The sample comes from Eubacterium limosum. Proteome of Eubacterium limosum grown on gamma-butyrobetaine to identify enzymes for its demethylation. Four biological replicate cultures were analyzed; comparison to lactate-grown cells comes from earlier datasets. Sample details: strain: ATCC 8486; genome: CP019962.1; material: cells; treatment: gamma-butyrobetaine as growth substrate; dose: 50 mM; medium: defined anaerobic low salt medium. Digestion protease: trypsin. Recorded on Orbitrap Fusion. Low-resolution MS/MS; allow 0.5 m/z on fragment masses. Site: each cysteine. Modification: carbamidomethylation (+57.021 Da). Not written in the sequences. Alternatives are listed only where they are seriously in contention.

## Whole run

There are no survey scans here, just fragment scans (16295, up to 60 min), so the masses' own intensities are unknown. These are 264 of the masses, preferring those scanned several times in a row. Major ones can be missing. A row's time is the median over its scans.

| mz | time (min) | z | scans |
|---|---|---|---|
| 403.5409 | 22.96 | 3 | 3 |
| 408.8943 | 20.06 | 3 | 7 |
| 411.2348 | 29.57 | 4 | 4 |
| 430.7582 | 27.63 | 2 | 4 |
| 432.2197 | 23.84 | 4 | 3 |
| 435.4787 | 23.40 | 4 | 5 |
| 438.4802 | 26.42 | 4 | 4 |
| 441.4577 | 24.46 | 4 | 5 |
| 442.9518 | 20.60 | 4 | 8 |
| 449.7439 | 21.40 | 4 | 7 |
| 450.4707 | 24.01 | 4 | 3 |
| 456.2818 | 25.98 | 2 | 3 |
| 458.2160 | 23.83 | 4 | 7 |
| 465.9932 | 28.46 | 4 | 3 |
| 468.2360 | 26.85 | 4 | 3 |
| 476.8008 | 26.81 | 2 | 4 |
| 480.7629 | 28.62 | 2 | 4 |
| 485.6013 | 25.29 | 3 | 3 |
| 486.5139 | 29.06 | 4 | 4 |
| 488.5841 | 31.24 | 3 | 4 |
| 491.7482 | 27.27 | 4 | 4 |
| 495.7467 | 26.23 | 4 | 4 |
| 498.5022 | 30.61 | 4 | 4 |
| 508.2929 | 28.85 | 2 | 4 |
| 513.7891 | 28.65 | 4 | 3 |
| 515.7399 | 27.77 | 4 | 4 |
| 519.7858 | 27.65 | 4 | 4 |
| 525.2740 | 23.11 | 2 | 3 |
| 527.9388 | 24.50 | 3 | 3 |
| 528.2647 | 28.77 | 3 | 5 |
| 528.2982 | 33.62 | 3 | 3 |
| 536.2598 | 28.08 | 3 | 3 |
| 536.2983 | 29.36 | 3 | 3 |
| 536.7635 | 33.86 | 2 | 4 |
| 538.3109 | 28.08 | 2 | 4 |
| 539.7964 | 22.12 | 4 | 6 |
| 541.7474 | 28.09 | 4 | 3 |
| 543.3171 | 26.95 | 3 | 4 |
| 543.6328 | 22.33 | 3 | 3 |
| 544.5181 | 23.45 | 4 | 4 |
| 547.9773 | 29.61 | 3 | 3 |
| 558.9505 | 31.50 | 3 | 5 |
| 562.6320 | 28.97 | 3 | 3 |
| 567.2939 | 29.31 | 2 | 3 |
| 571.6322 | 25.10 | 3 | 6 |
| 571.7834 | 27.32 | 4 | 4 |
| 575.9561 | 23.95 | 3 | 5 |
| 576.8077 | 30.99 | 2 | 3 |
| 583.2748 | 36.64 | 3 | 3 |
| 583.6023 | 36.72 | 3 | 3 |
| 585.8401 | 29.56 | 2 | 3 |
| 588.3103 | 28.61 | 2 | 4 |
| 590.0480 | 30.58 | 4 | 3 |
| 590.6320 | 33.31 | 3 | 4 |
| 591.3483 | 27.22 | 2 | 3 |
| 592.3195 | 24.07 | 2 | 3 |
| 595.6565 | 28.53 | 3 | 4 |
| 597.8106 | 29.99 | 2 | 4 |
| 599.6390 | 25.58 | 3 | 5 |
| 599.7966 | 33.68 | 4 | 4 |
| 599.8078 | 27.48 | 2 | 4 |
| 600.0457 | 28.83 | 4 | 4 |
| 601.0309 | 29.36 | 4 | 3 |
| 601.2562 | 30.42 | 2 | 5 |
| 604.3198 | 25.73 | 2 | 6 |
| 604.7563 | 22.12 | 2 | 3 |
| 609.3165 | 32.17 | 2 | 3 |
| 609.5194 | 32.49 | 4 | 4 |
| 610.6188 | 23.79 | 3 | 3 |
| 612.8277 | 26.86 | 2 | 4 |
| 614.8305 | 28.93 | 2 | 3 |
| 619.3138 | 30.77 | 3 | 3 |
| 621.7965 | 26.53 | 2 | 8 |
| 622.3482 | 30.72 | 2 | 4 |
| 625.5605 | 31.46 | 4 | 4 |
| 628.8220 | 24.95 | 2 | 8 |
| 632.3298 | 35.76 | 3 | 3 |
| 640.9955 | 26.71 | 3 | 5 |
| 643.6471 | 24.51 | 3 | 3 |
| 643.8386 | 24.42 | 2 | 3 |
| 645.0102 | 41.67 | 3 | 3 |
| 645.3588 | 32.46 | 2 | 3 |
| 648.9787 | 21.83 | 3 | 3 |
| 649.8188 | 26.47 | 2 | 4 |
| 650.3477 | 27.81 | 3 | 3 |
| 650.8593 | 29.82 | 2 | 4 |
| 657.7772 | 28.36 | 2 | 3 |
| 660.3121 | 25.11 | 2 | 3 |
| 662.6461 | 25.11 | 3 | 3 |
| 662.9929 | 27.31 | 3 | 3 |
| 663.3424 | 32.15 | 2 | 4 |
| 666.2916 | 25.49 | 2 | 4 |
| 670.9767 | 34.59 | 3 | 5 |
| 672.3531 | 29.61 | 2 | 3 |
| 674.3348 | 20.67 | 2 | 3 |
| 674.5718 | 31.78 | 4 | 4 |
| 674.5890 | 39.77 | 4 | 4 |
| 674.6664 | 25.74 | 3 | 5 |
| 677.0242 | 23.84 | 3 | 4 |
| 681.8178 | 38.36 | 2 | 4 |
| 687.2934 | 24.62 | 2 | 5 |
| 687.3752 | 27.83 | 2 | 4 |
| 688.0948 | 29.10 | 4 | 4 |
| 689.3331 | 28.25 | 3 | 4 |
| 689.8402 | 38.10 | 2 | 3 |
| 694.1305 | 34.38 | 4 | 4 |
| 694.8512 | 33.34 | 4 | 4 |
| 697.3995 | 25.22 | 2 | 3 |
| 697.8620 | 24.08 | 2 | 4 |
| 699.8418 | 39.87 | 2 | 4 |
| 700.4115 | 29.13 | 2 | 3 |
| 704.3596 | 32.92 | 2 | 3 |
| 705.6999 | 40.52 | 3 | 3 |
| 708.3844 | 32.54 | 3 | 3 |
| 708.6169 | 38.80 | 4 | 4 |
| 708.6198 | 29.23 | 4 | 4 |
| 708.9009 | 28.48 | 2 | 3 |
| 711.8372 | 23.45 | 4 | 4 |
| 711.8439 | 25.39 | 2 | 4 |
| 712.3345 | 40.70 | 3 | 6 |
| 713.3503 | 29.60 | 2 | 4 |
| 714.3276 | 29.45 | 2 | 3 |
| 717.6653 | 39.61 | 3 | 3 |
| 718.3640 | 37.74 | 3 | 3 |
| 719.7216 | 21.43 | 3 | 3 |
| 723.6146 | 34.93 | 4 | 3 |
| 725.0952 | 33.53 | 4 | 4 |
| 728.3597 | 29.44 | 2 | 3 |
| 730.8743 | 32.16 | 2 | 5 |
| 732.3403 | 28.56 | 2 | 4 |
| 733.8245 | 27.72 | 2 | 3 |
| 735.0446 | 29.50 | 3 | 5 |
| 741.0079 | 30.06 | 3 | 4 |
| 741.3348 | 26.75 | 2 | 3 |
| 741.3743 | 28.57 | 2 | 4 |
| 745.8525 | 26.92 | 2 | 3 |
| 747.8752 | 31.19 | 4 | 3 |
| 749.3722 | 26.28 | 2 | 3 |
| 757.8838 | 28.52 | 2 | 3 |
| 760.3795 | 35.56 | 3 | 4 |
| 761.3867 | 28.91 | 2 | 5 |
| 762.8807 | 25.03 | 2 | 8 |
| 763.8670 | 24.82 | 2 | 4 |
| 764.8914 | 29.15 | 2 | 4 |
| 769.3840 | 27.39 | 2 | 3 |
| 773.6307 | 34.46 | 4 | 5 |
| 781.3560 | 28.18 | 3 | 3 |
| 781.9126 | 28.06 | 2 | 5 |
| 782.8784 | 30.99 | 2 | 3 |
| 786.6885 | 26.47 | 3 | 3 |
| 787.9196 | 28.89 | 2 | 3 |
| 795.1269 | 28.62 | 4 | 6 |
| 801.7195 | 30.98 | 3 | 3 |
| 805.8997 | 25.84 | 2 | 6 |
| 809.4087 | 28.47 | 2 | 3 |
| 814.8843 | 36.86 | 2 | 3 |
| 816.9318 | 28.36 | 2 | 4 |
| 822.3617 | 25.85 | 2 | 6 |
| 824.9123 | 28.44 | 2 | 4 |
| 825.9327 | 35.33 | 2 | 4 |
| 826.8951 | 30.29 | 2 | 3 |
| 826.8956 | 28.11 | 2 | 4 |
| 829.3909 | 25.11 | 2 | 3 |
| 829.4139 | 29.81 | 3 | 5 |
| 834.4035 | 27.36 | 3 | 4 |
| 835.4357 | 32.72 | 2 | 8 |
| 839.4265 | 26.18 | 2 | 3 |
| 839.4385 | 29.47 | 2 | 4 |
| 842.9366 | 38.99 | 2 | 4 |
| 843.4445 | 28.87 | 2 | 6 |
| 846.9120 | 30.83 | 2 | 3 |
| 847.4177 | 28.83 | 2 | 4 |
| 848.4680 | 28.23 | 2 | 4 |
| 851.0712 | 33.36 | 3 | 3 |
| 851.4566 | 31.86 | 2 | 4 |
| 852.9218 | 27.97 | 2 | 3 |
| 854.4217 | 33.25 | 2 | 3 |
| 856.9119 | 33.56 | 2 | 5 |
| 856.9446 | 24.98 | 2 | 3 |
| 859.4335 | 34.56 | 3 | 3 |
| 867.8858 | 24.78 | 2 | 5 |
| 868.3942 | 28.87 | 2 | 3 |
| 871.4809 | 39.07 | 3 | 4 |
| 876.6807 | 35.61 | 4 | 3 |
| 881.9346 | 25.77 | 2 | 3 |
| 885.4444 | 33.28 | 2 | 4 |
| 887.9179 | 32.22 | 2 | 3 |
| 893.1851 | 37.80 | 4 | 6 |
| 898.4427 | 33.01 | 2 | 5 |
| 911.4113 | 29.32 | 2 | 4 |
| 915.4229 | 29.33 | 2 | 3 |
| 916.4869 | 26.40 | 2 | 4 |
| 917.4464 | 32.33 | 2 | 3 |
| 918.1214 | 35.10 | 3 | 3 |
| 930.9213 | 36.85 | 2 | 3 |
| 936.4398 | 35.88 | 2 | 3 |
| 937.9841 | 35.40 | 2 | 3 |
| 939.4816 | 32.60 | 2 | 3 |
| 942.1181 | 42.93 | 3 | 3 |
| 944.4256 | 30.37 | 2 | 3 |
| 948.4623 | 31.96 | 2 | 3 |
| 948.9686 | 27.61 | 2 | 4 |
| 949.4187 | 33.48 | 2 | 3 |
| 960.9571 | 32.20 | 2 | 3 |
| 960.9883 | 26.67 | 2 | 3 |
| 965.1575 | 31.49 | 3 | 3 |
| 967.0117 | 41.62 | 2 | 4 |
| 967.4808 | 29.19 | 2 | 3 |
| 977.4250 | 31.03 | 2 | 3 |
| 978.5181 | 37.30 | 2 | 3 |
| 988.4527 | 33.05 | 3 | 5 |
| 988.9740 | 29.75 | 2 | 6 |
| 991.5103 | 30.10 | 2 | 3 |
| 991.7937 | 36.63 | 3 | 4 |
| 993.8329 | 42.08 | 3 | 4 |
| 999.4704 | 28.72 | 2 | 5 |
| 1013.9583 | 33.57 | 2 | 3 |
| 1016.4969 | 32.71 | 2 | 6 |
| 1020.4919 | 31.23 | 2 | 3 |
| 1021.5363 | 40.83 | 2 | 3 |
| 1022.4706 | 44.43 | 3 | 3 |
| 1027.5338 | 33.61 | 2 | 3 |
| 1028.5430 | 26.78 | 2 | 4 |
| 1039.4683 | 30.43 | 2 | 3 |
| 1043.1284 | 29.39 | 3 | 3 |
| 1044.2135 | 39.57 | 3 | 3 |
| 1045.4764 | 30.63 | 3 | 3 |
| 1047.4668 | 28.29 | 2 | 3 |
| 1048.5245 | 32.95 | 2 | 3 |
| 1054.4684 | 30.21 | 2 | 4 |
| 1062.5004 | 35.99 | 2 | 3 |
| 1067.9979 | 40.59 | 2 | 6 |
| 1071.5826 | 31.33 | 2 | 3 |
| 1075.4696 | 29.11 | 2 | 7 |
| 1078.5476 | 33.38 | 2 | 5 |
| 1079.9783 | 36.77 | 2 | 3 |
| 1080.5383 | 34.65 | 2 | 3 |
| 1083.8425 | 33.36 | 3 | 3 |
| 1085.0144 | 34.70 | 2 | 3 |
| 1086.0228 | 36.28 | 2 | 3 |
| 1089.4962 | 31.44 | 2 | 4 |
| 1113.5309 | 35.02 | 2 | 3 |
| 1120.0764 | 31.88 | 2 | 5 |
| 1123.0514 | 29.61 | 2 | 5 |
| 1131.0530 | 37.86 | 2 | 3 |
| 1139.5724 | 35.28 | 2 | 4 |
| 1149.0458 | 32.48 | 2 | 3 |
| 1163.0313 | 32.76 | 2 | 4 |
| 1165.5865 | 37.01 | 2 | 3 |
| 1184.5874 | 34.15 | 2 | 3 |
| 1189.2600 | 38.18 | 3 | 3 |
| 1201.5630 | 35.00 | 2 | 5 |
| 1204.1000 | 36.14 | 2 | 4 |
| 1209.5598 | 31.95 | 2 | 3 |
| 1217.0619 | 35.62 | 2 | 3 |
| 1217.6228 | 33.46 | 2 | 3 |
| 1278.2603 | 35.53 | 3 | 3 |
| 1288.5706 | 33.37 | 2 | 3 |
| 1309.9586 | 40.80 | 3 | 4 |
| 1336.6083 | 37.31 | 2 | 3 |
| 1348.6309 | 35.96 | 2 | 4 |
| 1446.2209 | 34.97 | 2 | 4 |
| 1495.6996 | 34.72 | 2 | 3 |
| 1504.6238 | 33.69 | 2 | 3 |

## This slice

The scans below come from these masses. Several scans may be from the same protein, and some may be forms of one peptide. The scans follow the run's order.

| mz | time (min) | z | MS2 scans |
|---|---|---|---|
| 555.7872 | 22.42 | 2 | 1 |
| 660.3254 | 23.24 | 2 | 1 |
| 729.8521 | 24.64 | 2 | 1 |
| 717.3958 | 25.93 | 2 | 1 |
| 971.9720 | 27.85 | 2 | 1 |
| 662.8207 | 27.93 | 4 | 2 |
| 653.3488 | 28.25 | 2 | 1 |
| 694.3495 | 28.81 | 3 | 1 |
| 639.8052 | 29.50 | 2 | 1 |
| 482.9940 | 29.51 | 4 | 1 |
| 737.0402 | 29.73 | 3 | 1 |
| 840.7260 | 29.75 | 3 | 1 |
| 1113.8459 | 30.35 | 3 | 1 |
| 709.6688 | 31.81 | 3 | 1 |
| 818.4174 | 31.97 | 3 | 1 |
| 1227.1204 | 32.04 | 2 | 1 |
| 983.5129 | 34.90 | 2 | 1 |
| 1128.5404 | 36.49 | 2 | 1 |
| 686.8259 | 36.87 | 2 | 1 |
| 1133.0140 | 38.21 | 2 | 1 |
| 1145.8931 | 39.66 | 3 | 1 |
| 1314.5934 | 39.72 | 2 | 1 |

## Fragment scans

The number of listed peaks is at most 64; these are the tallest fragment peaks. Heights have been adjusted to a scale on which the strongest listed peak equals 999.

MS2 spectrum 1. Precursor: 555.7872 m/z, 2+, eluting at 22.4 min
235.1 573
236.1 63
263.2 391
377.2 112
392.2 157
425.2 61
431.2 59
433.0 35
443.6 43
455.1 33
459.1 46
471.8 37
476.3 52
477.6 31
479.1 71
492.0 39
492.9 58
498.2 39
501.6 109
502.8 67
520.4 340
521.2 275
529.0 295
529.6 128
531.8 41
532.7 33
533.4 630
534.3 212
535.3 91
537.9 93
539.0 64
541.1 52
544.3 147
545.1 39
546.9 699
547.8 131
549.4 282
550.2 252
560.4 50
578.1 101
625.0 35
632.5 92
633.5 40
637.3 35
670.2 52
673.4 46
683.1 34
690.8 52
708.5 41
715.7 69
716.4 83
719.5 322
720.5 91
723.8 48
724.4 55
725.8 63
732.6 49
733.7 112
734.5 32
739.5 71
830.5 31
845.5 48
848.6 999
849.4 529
Leading candidate: YVESVGVETK, secure
From: B12-binding domain-containing radical SAM protein (B2M23_05570, A0AAC9QSV6)
What each peak is: 377.2 is y(3), 476.3 is y(4), 533.4 is y(5), 632.5 is y(6), 719.5 is y(7), 848.6 is y(8), 263.2 is b(2), 392.2 is b(3), 830.5 is y(8)-H2O, 560.4 is b(5)-H2O, 716.4 is b(7)-H2O, 845.5 is b(8)-H2O, 235.1 is a(2), 546.9 is p-H2O²⁺, 534.3 is y(5) 13C, 633.5 is y(6) 13C, 720.5 is y(7) 13C, 849.4 is y(8) 13C

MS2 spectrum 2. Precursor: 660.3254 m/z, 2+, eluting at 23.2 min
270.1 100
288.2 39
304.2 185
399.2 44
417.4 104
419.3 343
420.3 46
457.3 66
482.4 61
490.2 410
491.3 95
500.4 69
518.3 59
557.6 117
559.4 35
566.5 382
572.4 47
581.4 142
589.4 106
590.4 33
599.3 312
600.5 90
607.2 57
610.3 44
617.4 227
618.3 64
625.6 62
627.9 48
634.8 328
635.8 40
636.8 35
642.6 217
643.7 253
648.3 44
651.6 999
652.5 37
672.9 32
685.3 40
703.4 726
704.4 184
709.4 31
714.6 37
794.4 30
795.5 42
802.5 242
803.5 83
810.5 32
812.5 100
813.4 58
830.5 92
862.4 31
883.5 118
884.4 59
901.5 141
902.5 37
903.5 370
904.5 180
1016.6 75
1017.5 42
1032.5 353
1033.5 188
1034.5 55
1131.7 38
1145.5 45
Leading candidate: TSVETVNVADER, secure
From: ABC transporter substrate-binding protein (B2M23_20220, A0AAC9QXT1)
What each peak is: 304.2 is y(2), 419.3 is y(3), 490.2 is y(4), 589.4 is y(5), 703.4 is y(6), 802.5 is y(7), 903.5 is y(8), 1032.5 is y(9), 1131.7 is y(10), 566.5 is y(10)²⁺, 288.2 is b(3), 417.4 is b(4), 518.3 is b(5), 617.4 is b(6), 830.5 is b(8), 901.5 is b(9), 1016.6 is b(10), 1145.5 is b(11), 572.4 is y(5)-NH3, 685.3 is y(6)-H2O, 557.6 is y(10)-H2O²⁺, 270.1 is b(3)-H2O, 399.2 is b(4)-H2O, 500.4 is b(5)-H2O, 599.3 is b(6)-H2O, 812.5 is b(8)-H2O, 883.5 is b(9)-H2O, 651.6 is p-H2O²⁺, 420.3 is y(3) 13C, 491.3 is y(4) 13C, 590.4 is y(5) 13C, 600.5 is b(6)-H2O 13C, 618.3 is b(6) 13C, 704.4 is y(6) 13C, 803.5 is y(7) 13C, 902.5 is b(9) 13C, 904.5 is y(8) 13C, 1017.5 is b(10) 13C, 1033.5 is y(9) 13C

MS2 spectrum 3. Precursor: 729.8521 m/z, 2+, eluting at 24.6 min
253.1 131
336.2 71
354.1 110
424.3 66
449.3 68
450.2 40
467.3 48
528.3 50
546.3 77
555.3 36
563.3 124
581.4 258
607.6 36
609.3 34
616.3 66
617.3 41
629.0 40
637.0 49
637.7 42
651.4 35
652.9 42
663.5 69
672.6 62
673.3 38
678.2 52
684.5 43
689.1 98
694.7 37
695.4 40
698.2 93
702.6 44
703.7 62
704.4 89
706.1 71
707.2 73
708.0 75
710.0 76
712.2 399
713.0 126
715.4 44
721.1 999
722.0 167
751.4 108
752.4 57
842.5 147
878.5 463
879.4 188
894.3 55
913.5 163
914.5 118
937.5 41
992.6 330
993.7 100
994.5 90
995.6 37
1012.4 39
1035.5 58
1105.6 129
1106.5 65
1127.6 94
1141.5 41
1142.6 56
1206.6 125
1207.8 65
Leading candidate: DHTLNPSEINYR, secure
From: S-methyl-5'-thioadenosine phosphorylase (mtnP, A0AAC9QUW0)
What each peak is: 878.5 is y(7), 992.6 is y(8), 1105.6 is y(9), 1206.6 is y(10), 672.6 is y(11)²⁺, 253.1 is b(2), 354.1 is b(3), 467.3 is b(4), 581.4 is b(5), 678.2 is b(6), 894.3 is b(8), 336.2 is b(3)-H2O, 449.3 is b(4)-H2O, 563.3 is b(5)-H2O, 721.1 is p-H2O²⁺, 879.4 is y(7) 13C, 993.7 is y(8) 13C, 1106.5 is y(9) 13C

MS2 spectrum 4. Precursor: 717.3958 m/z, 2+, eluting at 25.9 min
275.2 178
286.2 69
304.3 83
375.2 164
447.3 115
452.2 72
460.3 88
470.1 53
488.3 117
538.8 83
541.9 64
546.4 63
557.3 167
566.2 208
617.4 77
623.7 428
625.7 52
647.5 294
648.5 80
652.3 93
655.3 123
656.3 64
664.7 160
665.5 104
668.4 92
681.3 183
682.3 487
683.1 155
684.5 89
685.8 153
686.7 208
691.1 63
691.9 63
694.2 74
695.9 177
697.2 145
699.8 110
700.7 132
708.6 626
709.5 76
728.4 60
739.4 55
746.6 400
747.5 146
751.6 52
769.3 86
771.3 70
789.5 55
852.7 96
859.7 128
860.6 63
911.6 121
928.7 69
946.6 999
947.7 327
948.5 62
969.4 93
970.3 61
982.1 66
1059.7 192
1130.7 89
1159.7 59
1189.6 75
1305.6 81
Leading candidate: TSDAISLVTVGDKK, secure
From: S-methyl-5'-thioadenosine phosphorylase (mtnP, A0AAC9QUW0)
What each peak is: 275.2 is y(2), 447.3 is y(4), 546.4 is y(5), 647.5 is y(6), 746.6 is y(7), 859.7 is y(8), 946.6 is y(9), 1059.7 is y(10), 1130.7 is y(11), 623.7 is y(12)²⁺, 304.3 is b(3), 375.2 is b(4), 488.3 is b(5), 1159.7 is b(12), 728.4 is y(7)-H2O, 928.7 is y(9)-H2O, 286.2 is b(3)-H2O, 557.3 is b(6)-H2O, 460.3 is a(5), 708.6 is p-H2O²⁺, 648.5 is y(6) 13C, 747.5 is y(7) 13C, 947.7 is y(9) 13C

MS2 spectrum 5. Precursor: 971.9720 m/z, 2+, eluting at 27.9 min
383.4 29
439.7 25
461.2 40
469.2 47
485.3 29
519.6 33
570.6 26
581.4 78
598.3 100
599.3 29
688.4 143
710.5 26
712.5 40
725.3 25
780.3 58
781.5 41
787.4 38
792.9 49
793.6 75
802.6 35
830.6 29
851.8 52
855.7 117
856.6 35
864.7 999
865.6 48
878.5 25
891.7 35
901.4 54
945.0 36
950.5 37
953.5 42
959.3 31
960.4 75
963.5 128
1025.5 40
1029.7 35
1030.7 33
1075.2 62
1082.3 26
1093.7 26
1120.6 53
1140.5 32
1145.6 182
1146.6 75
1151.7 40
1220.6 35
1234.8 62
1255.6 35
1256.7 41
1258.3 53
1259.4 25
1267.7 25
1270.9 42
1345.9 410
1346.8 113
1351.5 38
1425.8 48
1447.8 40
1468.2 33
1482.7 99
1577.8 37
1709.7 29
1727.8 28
Leading candidate: TNPDGISIDENVNINEAK, secure
From: Uroporphyrinogen decarboxylase (B2M23_08135, A0AAC9QTG9)
What each peak is: 461.2 is y(4), 688.4 is y(6), 787.4 is y(7), 901.4 is y(8), 1145.6 is y(10), 1345.9 is y(12), 1727.8 is y(16), 864.7 is y(16)²⁺, 485.3 is b(5), 598.3 is b(6), 1255.6 is b(12), 1482.7 is b(14), 855.7 is y(16)-H2O²⁺, 581.4 is b(6)-NH3, 780.3 is b(8)-H2O, 1025.5 is b(10)-NH3, 1351.5 is b(13)-H2O, 599.3 is b(6) 13C, 1146.6 is y(10) 13C, 1346.8 is y(12) 13C

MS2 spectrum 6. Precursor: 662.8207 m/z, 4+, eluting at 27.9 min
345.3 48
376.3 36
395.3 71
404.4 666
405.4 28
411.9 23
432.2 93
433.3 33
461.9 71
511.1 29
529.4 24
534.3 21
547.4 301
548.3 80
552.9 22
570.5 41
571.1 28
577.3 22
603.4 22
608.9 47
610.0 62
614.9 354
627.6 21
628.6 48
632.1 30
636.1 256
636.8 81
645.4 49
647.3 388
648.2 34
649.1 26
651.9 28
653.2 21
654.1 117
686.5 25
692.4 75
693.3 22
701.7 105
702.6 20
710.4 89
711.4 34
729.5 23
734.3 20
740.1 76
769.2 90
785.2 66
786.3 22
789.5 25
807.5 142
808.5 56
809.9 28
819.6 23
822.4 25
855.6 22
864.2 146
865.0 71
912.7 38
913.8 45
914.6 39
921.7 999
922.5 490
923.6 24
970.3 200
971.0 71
Leading candidate: KDTFNESPNVVHLSSADPYDSGLR, secure
From: S-methyl-5'-thioadenosine phosphorylase (mtnP, A0AAC9QUW0)
What each peak is: 432.2 is y(4), 547.4 is y(5), 710.4 is y(6), 807.5 is y(7), 404.4 is y(7)²⁺, 822.4 is b(7), 864.2 is b(16)²⁺, 921.7 is b(17)²⁺, 614.9 is b(17)³⁺, 970.3 is b(18)²⁺, 647.3 is b(18)³⁺, 701.7 is b(19)³⁺, 529.4 is y(5)-H2O, 692.4 is y(6)-H2O, 769.2 is y(21)³⁺ or b(21)³⁺, 433.3 is y(4) 13C, 548.3 is y(5) 13C, 693.3 is y(6)-H2O 13C, 711.4 is y(6) 13C

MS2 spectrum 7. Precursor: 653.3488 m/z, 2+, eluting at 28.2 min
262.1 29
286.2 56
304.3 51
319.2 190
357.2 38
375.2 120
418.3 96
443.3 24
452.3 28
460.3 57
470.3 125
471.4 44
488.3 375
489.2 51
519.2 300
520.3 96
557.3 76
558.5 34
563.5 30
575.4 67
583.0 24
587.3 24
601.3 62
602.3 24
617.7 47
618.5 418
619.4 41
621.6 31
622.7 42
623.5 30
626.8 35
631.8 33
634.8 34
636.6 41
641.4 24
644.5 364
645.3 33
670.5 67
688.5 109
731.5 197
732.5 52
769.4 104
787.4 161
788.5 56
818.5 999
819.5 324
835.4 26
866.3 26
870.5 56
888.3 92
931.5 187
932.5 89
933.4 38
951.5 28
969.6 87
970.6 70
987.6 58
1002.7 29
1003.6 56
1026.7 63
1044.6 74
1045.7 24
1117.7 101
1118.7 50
Against scan 4, this peptide measures about 128.09 Da lighter. The peaks in common include that scan's b(3), b(4) and b(5). Shifted by that mass: scan 4's y(4) to 319.2 (y(3) here), y(5) to 418.3 (y(4) here), y(6) to 519.2 (y(5) here), y(7) to 618.5 (y(6) here), y(8) to 731.5 (y(7) here).
Leading candidate: TSDAISLVTVGDK, secure
From: S-methyl-5'-thioadenosine phosphorylase (mtnP, A0AAC9QUW0)
What each peak is: 262.1 is y(2), 319.2 is y(3), 418.3 is y(4), 519.2 is y(5), 618.5 is y(6), 731.5 is y(7), 818.5 is y(8), 931.5 is y(9), 1002.7 is y(10), 1117.7 is y(11), 304.3 is b(3), 375.2 is b(4), 488.3 is b(5), 575.4 is b(6), 688.5 is b(7), 787.4 is b(8), 987.6 is b(10), 1044.6 is b(11), 601.3 is y(6)-NH3, 286.2 is b(3)-H2O, 357.2 is b(4)-H2O, 470.3 is b(5)-H2O, 557.3 is b(6)-H2O, 670.5 is b(7)-H2O, 769.4 is b(8)-H2O, 870.5 is b(9)-H2O, 969.6 is b(10)-H2O, 1026.7 is b(11)-H2O, 460.3 is a(5), 644.5 is p-H2O²⁺, 471.4 is b(5)-H2O 13C, 489.2 is b(5) 13C, 520.3 is y(5) 13C, 558.5 is b(6)-H2O 13C, 602.3 is y(6)-NH3 13C, 619.4 is y(6) 13C, 732.5 is y(7) 13C, 788.5 is b(8) 13C, 819.5 is y(8) 13C, 932.5 is y(9) 13C, 1045.7 is b(11) 13C, 1118.7 is y(11) 13C

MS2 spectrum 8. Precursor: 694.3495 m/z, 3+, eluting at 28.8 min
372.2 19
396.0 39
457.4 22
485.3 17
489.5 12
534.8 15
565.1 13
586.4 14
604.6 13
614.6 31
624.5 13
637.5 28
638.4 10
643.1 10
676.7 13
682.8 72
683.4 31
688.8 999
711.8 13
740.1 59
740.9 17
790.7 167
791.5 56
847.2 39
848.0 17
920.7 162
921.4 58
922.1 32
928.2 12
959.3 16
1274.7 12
Leading candidate: QIFITGHSEYDWDTLKK, secure
From: Homoserine O-acetyltransferase (metAA, A0AAC9QS66)
What each peak is: 396.0 is y(6)²⁺, 740.1 is y(12)²⁺, 847.2 is y(14)²⁺, 920.7 is y(15)²⁺, 637.5 is b(11)-H2O²⁺, 790.7 is y(13)²⁺ or y(6), 688.8 is p-H2O³⁺

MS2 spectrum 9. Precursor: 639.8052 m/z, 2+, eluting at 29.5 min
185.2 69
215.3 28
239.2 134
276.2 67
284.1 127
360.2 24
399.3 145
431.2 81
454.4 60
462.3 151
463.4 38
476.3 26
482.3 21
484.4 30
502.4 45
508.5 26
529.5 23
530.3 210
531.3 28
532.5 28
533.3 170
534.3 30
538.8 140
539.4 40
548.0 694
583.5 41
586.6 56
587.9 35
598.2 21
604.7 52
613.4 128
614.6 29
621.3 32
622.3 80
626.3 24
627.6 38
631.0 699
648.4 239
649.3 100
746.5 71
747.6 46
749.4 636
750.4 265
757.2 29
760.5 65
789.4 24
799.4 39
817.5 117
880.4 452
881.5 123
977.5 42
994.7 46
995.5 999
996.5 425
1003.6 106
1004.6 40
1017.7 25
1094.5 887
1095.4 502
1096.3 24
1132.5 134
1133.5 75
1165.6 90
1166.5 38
Leading candidate: LAVDMTDAWEK, secure
From: ABC transporter substrate-binding protein (B2M23_20220, A0AAC9QXT1)
What each peak is: 276.2 is y(2), 462.3 is y(3), 533.3 is y(4), 648.4 is y(5), 749.4 is y(6), 880.4 is y(7), 995.5 is y(8), 1094.5 is y(9), 548.0 is y(9)²⁺, 1165.6 is y(10), 583.5 is y(10)²⁺, 185.2 is b(2), 284.1 is b(3), 399.3 is b(4), 530.3 is b(5), 746.5 is b(7), 817.5 is b(8), 1003.6 is b(9), 1132.5 is b(10), 977.5 is y(8)-H2O, 538.8 is y(9)-H2O²⁺, 613.4 is b(6)-H2O, 799.4 is b(8)-H2O, 789.4 is a(8), 631.0 is p-H2O²⁺, 463.4 is y(3) 13C, 531.3 is b(5) 13C, 534.3 is y(4) 13C, 649.3 is y(5) 13C, 750.4 is y(6) 13C, 881.5 is y(7) 13C, 996.5 is y(8) 13C, 1004.6 is b(9) 13C, 1095.4 is y(9) 13C, 1133.5 is b(10) 13C, 1166.5 is y(10) 13C

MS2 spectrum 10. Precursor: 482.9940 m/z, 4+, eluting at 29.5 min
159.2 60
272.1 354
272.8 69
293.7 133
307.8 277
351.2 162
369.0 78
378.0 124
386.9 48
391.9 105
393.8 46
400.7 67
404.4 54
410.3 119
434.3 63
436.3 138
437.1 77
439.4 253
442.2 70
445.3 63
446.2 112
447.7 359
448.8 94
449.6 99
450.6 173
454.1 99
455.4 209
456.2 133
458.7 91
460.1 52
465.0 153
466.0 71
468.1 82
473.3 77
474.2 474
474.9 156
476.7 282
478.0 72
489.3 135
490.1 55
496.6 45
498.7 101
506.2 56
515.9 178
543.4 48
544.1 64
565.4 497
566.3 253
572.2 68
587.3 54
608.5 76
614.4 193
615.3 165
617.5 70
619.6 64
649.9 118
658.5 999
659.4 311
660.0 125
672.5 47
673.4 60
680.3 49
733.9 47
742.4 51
Leading candidate: CREPASVVDEIEFLHK, secure
From: B12-binding domain-containing radical SAM protein (B2M23_05570, A0AAC9QSV6)
What each peak is: 673.4 is y(5), 515.9 is y(8)²⁺, 565.4 is y(9)²⁺, 658.5 is y(11)²⁺, 439.4 is y(11)³⁺, 742.4 is y(13)²⁺, 446.2 is b(3), 543.4 is b(4), 272.1 is b(4)²⁺, 614.4 is b(5), 307.8 is b(5)²⁺, 351.2 is b(6)²⁺, 450.6 is b(8)²⁺, 498.7 is b(9)-H2O²⁺

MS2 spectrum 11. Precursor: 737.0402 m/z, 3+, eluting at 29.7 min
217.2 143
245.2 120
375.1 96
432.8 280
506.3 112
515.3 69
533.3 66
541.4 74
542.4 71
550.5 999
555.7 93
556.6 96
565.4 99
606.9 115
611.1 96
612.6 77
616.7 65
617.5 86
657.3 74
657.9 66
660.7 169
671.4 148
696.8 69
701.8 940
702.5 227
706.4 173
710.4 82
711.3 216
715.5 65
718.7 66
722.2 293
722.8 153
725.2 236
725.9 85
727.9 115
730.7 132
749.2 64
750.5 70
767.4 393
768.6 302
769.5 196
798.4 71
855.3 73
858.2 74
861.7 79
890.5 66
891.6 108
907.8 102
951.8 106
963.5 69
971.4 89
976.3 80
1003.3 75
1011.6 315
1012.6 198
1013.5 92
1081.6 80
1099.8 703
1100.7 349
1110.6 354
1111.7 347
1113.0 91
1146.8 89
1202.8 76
Leading candidate: HEQTDGVPFVPFSGVHAGSLK, secure
From: Uroporphyrinogen decarboxylase (B2M23_08135, A0AAC9QTG9)
What each peak is: 612.6 is y(6), 1099.8 is y(11), 550.5 is y(11)²⁺, 722.2 is y(14)²⁺, 767.4 is b(7), 432.8 is b(8)²⁺, 1011.6 is b(9), 506.3 is b(9)²⁺, 1110.6 is b(10), 555.7 is b(10)²⁺, 541.4 is y(11)-H2O²⁺, 1012.6 is b(9) 13C, 1100.7 is y(11) 13C

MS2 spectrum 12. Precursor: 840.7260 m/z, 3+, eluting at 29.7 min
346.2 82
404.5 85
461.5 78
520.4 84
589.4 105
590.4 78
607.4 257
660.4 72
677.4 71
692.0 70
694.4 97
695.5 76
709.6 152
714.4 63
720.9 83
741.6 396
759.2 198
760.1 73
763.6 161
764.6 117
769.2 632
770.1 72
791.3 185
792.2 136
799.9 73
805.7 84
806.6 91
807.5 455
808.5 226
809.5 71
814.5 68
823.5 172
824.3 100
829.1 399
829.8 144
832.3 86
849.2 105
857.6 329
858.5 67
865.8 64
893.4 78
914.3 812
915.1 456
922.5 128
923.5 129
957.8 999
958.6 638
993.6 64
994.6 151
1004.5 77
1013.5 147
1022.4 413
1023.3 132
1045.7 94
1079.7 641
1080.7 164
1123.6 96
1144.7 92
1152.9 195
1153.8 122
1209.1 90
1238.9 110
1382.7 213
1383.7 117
Compared with scan 6, this peptide measures about 128.10 Da lighter. Recurring here: scan 6's y(7) and y(7)²⁺. Shifted by that mass, divided by the ion's charge: that scan's b(7) to 694.4 (b(6) here), b(17)²⁺ to 857.6 (b(16)²⁺ here).
Leading candidate: DTFNESPNVVHLSSADPYDSGLR, secure
From: S-methyl-5'-thioadenosine phosphorylase (mtnP, A0AAC9QUW0)
What each peak is: 807.5 is y(7), 404.5 is y(7)²⁺, 922.5 is y(8), 993.6 is y(9), 709.6 is y(13)²⁺, 759.2 is y(14)²⁺, 865.8 is y(16)²⁺, 914.3 is y(17)²⁺, 957.8 is y(18)²⁺, 1022.4 is y(19)²⁺, 1152.9 is y(21)²⁺, 607.4 is b(5), 694.4 is b(6), 1004.5 is b(9), 720.9 is b(13)²⁺, 857.6 is b(16)²⁺, 346.2 is b(3)-H2O, 589.4 is b(5)-H2O, 791.3 is b(7) or b(15)-H2O²⁺

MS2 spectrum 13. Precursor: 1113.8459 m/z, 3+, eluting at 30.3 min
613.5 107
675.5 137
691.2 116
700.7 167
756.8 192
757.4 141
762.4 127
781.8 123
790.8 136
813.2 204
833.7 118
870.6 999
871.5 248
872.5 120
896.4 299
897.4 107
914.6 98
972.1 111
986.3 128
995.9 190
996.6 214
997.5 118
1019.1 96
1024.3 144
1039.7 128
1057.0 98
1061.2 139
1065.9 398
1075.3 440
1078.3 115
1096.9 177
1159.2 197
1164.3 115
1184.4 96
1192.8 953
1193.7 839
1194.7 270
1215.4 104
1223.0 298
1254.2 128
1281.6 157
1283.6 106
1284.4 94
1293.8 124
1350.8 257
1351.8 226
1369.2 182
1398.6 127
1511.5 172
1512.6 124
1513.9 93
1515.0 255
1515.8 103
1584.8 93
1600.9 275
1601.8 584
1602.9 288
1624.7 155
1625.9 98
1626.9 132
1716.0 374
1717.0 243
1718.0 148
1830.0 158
Leading candidate: no confident match

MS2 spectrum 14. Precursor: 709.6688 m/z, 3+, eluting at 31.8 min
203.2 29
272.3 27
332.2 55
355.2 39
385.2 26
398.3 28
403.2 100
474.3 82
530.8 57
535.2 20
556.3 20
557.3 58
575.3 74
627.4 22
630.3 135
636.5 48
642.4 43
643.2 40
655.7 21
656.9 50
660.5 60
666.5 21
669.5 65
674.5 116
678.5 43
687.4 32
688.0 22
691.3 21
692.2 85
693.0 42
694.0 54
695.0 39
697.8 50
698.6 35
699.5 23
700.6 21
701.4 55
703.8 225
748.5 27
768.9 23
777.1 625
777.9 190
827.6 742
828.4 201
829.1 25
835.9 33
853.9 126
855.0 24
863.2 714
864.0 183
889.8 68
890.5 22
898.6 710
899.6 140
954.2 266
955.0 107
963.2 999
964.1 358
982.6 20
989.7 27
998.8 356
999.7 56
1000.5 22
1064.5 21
Leading candidate: MAEAATPSGEAEEILDHVEK, secure
From: Uncharacterized protein (B2M23_03125, A0AAC9QRK1)
What each peak is: 627.4 is y(5), 982.6 is y(8), 777.1 is y(14)²⁺, 827.6 is y(15)²⁺, 863.2 is y(16)²⁺, 898.6 is y(17)²⁺, 963.2 is y(18)²⁺, 998.8 is y(19)²⁺, 203.2 is b(2), 332.2 is b(3), 403.2 is b(4), 474.3 is b(5), 575.3 is b(6), 954.2 is y(18)-H2O²⁺, 385.2 is b(4)-H2O, 703.8 is p-H2O³⁺

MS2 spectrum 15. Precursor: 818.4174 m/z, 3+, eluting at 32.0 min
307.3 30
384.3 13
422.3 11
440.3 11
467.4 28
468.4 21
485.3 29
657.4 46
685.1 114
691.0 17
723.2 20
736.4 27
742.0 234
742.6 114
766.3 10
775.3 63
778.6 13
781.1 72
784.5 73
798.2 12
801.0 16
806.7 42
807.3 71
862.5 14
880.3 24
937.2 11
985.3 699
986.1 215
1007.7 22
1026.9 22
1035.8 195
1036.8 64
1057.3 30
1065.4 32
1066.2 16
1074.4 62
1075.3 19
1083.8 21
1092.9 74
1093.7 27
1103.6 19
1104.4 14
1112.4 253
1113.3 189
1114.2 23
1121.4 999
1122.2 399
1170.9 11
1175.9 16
Leading candidate: LVGNTPIQVDVTLLQSDTHDCK, secure
From: Homoserine O-acetyltransferase (metAA, A0AAC9QS66)
What each peak is: 307.3 is y(2), 775.3 is y(6), 985.3 is y(17)²⁺, 1035.8 is y(18)²⁺, 1092.9 is y(19)²⁺, 1121.4 is y(20)²⁺, 485.3 is b(5), 1074.4 is b(20)²⁺, 742.0 is y(20)-H2O³⁺, 1007.7 is b(19)-H2O²⁺, 685.1 is y(18)-H2O³⁺ or y(18)-NH3³⁺, 1112.4 is y(20)-H2O²⁺ or y(20)-NH3²⁺

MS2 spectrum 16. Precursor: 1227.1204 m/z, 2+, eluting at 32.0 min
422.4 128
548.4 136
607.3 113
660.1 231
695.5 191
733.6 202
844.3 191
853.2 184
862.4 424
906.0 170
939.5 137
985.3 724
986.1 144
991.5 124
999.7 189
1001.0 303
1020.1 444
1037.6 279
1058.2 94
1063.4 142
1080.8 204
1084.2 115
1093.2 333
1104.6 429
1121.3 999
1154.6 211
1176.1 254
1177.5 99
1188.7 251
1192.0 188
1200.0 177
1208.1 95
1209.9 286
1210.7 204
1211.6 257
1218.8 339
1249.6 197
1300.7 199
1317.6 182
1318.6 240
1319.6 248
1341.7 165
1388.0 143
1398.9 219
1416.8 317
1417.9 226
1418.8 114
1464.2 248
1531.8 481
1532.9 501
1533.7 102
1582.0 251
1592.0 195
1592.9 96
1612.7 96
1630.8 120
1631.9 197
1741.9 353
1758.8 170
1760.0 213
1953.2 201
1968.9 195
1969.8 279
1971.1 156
Leading candidate: LVGNTPIQVDVTLLQSDTHDCK, secure
From: Homoserine O-acetyltransferase (metAA, A0AAC9QS66)
What each peak is: 422.4 is y(3), 862.4 is y(7), 1317.6 is y(11), 1416.8 is y(12), 1531.8 is y(13), 1630.8 is y(14), 1758.8 is y(15), 1968.9 is y(17), 985.3 is y(17)²⁺, 1121.3 is y(20)²⁺, 695.5 is b(7), 1037.6 is b(10), 1592.0 is b(15), 844.3 is y(7)-H2O, 1612.7 is y(14)-H2O, 1741.9 is y(15)-NH3, 1417.9 is y(12) 13C, 1532.9 is y(13) 13C, 1592.9 is b(15) 13C, 1760.0 is y(15) 13C, 1969.8 is y(17) 13C

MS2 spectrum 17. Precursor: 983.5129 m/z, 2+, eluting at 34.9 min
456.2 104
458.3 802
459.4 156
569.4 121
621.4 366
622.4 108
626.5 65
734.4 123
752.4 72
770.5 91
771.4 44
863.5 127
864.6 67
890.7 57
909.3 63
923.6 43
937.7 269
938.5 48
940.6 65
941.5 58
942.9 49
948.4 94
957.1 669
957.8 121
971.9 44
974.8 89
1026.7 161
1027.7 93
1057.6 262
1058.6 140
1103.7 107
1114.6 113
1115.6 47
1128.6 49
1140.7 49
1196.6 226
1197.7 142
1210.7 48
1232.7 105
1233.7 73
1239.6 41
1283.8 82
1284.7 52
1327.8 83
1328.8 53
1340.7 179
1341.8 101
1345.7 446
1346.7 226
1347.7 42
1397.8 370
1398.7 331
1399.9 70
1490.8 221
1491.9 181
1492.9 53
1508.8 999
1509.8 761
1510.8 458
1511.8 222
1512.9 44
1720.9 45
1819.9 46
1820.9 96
Leading candidate: ADIGVIGGSGLYELYPDVK, secure
From: S-methyl-5'-thioadenosine phosphorylase (mtnP, A0AAC9QUW0)
What each peak is: 458.3 is y(4), 621.4 is y(5), 734.4 is y(6), 863.5 is y(7), 1026.7 is y(8), 1196.6 is y(10), 1283.8 is y(11), 1340.7 is y(12), 1397.8 is y(13), 1510.8 is y(14), 890.7 is y(17)²⁺, 456.2 is b(5), 569.4 is b(6), 626.5 is b(7), 770.5 is b(9), 940.6 is b(11), 1103.7 is b(12), 1232.7 is b(13), 1345.7 is b(14), 1508.8 is b(15), 1720.9 is b(17), 1819.9 is b(18), 752.4 is b(9)-H2O, 1327.8 is b(14)-H2O, 1490.8 is b(15)-H2O, 974.8 is p-H2O²⁺, 459.4 is y(4) 13C, 622.4 is y(5) 13C, 771.4 is b(9) 13C, 864.6 is y(7) 13C, 1027.7 is y(8) 13C, 1197.7 is y(10) 13C, 1233.7 is b(13) 13C, 1284.7 is y(11) 13C, 1328.8 is b(14)-H2O 13C, 1341.8 is y(12) 13C, 1346.7 is b(14) 13C, 1398.7 is y(13) 13C, 1491.9 is b(15)-H2O 13C, 1509.8 is b(15) 13C, 1511.8 is y(14) 13C

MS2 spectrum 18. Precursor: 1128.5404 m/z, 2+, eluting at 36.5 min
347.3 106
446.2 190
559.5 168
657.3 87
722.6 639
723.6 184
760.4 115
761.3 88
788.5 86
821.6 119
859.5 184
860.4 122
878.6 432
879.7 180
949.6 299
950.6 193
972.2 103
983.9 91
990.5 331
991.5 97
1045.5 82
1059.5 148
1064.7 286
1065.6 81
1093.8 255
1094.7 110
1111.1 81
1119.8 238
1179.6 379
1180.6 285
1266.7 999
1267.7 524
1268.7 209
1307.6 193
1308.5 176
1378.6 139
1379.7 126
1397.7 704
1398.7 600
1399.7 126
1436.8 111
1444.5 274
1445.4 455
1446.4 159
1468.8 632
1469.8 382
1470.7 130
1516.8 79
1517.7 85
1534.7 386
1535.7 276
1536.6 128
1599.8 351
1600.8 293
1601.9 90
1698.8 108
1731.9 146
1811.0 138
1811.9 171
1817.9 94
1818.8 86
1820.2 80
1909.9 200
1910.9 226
Leading candidate: VPELSMMAMSDDAGVYIVTAR, secure
From: Homoserine O-acetyltransferase (metAA, A0AAC9QS66)
What each peak is: 347.3 is y(3), 446.2 is y(4), 559.5 is y(5), 722.6 is y(6), 821.6 is y(7), 878.6 is y(8), 949.6 is y(9), 1064.7 is y(10), 1179.6 is y(11), 1266.7 is y(12), 1397.7 is y(13), 1468.8 is y(14), 1599.8 is y(15), 1817.9 is y(17), 657.3 is b(6), 788.5 is b(7), 859.5 is b(8), 990.5 is b(9), 1307.6 is b(12), 1378.6 is b(13), 1534.7 is b(15), 1811.0 is b(17), 1909.9 is b(18), 1059.5 is b(10)-H2O, 1516.8 is b(15)-H2O, 760.4 is a(7), 1119.8 is p-H2O²⁺, 723.6 is y(6) 13C, 860.4 is b(8) 13C, 879.7 is y(8) 13C, 950.6 is y(9) 13C, 991.5 is b(9) 13C, 1065.6 is y(10) 13C, 1180.6 is y(11) 13C, 1267.7 is y(12) 13C, 1308.5 is b(12) 13C, 1398.7 is y(13) 13C, 1469.8 is y(14) 13C, 1535.7 is b(15) 13C, 1600.8 is y(15) 13C, 1811.9 is b(17) 13C, 1818.8 is y(17) 13C, 1910.9 is b(18) 13C

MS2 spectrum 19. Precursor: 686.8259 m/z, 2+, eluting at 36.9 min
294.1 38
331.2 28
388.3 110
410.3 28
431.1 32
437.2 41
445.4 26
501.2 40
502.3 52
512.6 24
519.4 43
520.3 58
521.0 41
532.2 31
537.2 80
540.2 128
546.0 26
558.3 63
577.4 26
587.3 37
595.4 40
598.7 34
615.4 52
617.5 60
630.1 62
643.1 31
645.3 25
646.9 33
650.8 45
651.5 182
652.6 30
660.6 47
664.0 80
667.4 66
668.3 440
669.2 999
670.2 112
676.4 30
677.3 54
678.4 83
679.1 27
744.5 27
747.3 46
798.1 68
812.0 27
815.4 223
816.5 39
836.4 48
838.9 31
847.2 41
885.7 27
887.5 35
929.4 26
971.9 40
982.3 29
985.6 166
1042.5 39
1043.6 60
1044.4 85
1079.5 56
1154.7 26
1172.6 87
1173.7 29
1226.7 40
Leading candidate: SIEDLFMDQFK, secure
From: Uroporphyrinogen decarboxylase (B2M23_08135, A0AAC9QTG9)
What each peak is: 537.2 is y(4), 668.3 is y(5), 815.4 is y(6), 1043.6 is y(8), 1172.6 is y(9), 445.4 is b(4), 558.3 is b(5), 836.4 is b(7), 1079.5 is b(9), 1226.7 is b(10), 519.4 is y(4)-H2O, 520.3 is y(4)-NH3, 540.2 is b(5)-H2O, 816.5 is y(6) 13C, 1173.7 is y(9) 13C

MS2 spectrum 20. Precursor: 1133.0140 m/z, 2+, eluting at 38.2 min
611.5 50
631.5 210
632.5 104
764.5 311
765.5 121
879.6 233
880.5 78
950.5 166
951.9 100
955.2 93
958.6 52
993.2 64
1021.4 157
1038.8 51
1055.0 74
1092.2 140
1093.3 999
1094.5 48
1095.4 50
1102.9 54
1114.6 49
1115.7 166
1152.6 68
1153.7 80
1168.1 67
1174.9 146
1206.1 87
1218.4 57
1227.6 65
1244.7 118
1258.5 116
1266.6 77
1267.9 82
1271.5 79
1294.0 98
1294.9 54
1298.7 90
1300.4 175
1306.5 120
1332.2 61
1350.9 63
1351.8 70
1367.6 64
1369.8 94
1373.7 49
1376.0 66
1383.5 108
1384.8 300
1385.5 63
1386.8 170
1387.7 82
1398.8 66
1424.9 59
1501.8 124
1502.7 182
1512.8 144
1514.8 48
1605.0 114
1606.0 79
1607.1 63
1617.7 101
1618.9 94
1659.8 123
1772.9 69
Leading candidate: YSLEIFDMNMAADPYSELR, secure
From: B12-binding domain-containing radical SAM protein (B2M23_05570, A0AAC9QSV6)
What each peak is: 764.5 is y(6), 879.6 is y(7), 950.5 is y(8), 1152.6 is y(10), 1266.6 is y(11), 1512.8 is y(13), 1659.8 is y(14), 1772.9 is y(15), 951.9 is y(16)²⁺, 1244.7 is b(10), 1386.8 is b(12), 1501.8 is b(13), 1227.6 is b(10)-NH3, 1298.7 is b(11)-NH3, 1369.8 is b(12)-NH3, 765.5 is y(6) 13C, 880.5 is y(7) 13C, 1387.7 is b(12) 13C

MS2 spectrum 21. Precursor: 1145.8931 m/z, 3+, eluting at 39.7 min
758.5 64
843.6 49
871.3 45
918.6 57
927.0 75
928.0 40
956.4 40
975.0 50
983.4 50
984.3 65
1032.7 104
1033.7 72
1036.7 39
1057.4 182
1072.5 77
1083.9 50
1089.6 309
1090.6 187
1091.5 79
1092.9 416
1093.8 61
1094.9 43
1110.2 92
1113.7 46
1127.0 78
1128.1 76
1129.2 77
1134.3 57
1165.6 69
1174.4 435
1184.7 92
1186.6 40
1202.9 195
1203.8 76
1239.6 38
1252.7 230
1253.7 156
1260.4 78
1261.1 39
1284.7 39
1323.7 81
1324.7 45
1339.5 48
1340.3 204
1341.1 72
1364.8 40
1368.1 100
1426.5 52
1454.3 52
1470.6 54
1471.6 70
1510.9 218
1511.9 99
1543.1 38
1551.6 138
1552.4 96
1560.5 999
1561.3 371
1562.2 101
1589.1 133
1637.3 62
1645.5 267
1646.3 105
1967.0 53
Leading candidate: not identified

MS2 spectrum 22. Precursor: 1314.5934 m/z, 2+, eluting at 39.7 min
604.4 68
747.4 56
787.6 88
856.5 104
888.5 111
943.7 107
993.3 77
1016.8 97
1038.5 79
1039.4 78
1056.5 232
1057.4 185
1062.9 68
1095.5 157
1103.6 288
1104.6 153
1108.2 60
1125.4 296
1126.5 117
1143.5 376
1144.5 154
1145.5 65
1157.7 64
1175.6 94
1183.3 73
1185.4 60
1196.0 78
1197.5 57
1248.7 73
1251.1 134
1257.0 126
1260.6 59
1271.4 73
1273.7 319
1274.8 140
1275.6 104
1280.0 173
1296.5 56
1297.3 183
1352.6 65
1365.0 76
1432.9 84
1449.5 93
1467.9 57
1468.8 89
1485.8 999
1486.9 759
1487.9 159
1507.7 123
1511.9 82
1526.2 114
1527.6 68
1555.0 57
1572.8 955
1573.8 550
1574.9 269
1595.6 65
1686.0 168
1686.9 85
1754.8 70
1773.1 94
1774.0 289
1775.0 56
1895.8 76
Leading candidate: DSGCECFSLSPDGLSQTALDILDK, secure
From: B12-binding domain-containing radical SAM protein (B2M23_05570, A0AAC9QSV6)
What each peak is: 787.6 is y(7), 888.5 is y(8), 1016.8 is y(9), 1103.6 is y(10), 1273.7 is y(12), 1485.8 is y(14), 1572.8 is y(15), 1686.0 is y(16), 1773.1 is y(17), 856.5 is b(7), 1056.5 is b(9), 1143.5 is b(10), 1467.9 is y(14)-H2O, 1468.8 is y(14)-NH3, 1754.8 is y(17)-H2O, 1038.5 is b(9)-H2O, 1125.4 is b(10)-H2O, 1507.7 is b(14)-H2O, 1595.6 is b(15)-NH3, 1895.8 is b(18)-NH3, 1057.4 is b(9) 13C, 1104.6 is y(10) 13C, 1126.5 is b(10)-H2O 13C, 1144.5 is b(10) 13C, 1274.8 is y(12) 13C, 1486.9 is y(14) 13C, 1573.8 is y(15) 13C, 1686.9 is y(16) 13C

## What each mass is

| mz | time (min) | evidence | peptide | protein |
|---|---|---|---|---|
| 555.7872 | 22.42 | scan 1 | YVESVGVETK | B12-binding domain-containing radical SAM protein (A0AAC9QSV6) |
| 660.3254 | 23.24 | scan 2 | TSVETVNVADER | ABC transporter substrate-binding protein (A0AAC9QXT1) |
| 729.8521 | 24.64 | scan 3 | DHTLNPSEINYR | mtnP |
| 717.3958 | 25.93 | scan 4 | TSDAISLVTVGDKK | mtnP |
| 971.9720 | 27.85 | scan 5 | TNPDGISIDENVNINEAK | Uroporphyrinogen decarboxylase (A0AAC9QTG9) |
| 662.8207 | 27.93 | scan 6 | KDTFNESPNVVHLSSADPYDSGLR | mtnP |
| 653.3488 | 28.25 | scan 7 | TSDAISLVTVGDK | mtnP |
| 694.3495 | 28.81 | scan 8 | QIFITGHSEYDWDTLKK | metAA |
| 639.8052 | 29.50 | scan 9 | LAVDMTDAWEK | ABC transporter substrate-binding protein (A0AAC9QXT1) |
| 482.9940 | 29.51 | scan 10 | CREPASVVDEIEFLHK | B12-binding domain-containing radical SAM protein (A0AAC9QSV6) |
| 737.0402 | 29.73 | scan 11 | HEQTDGVPFVPFSGVHAGSLK | Uroporphyrinogen decarboxylase (A0AAC9QTG9) |
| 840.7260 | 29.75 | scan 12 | DTFNESPNVVHLSSADPYDSGLR | mtnP |
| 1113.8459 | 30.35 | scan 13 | unassigned | - |
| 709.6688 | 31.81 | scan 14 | MAEAATPSGEAEEILDHVEK | Uncharacterized protein (A0AAC9QRK1) |
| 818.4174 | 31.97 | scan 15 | LVGNTPIQVDVTLLQSDTHDCK | metAA |
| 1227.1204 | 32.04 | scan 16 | LVGNTPIQVDVTLLQSDTHDCK | metAA |
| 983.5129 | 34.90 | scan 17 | ADIGVIGGSGLYELYPDVK | mtnP |
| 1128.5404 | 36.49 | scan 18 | VPELSMMAMSDDAGVYIVTAR | metAA |
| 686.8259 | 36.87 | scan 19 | SIEDLFMDQFK | Uroporphyrinogen decarboxylase (A0AAC9QTG9) |
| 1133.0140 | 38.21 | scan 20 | YSLEIFDMNMAADPYSELR | B12-binding domain-containing radical SAM protein (A0AAC9QSV6) |
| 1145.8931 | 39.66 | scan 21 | unassigned | - |
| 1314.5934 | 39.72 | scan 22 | DSGCECFSLSPDGLSQTALDILDK | B12-binding domain-containing radical SAM protein (A0AAC9QSV6) |

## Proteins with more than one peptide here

- Scans 1, 10, 20 and 22: 4 peptides of B12-binding domain-containing radical SAM protein (B2M23_05570, A0AAC9QSV6). These scans cover residues 38-56, 194-203, 225-240 and 296-319 of its 441 residues.
- Scans 2 and 9: 2 peptides of ABC transporter substrate-binding protein (B2M23_20220, A0AAC9QXT1). These scans cover residues 211-221 and 256-267 of its 334 residues.
- Scans 3, 4, 6, 7, 12 and 17: 6 peptides of S-methyl-5'-thioadenosine phosphorylase (mtnP, A0AAC9QUW0). These scans cover residues 6-24, 35-48, 58-69 and 115-138 of its 250 residues.
- Scans 5, 11 and 19: 3 peptides of Uroporphyrinogen decarboxylase (B2M23_08135, A0AAC9QTG9). These scans cover residues 12-32, 204-214 and 245-262 of its 449 residues.
- Scans 8, 15, 16 and 18: 3 peptides of Homoserine O-acetyltransferase (metAA, A0AAC9QS66). These scans cover residues 57-78, 205-225 and 229-245 of its 308 residues.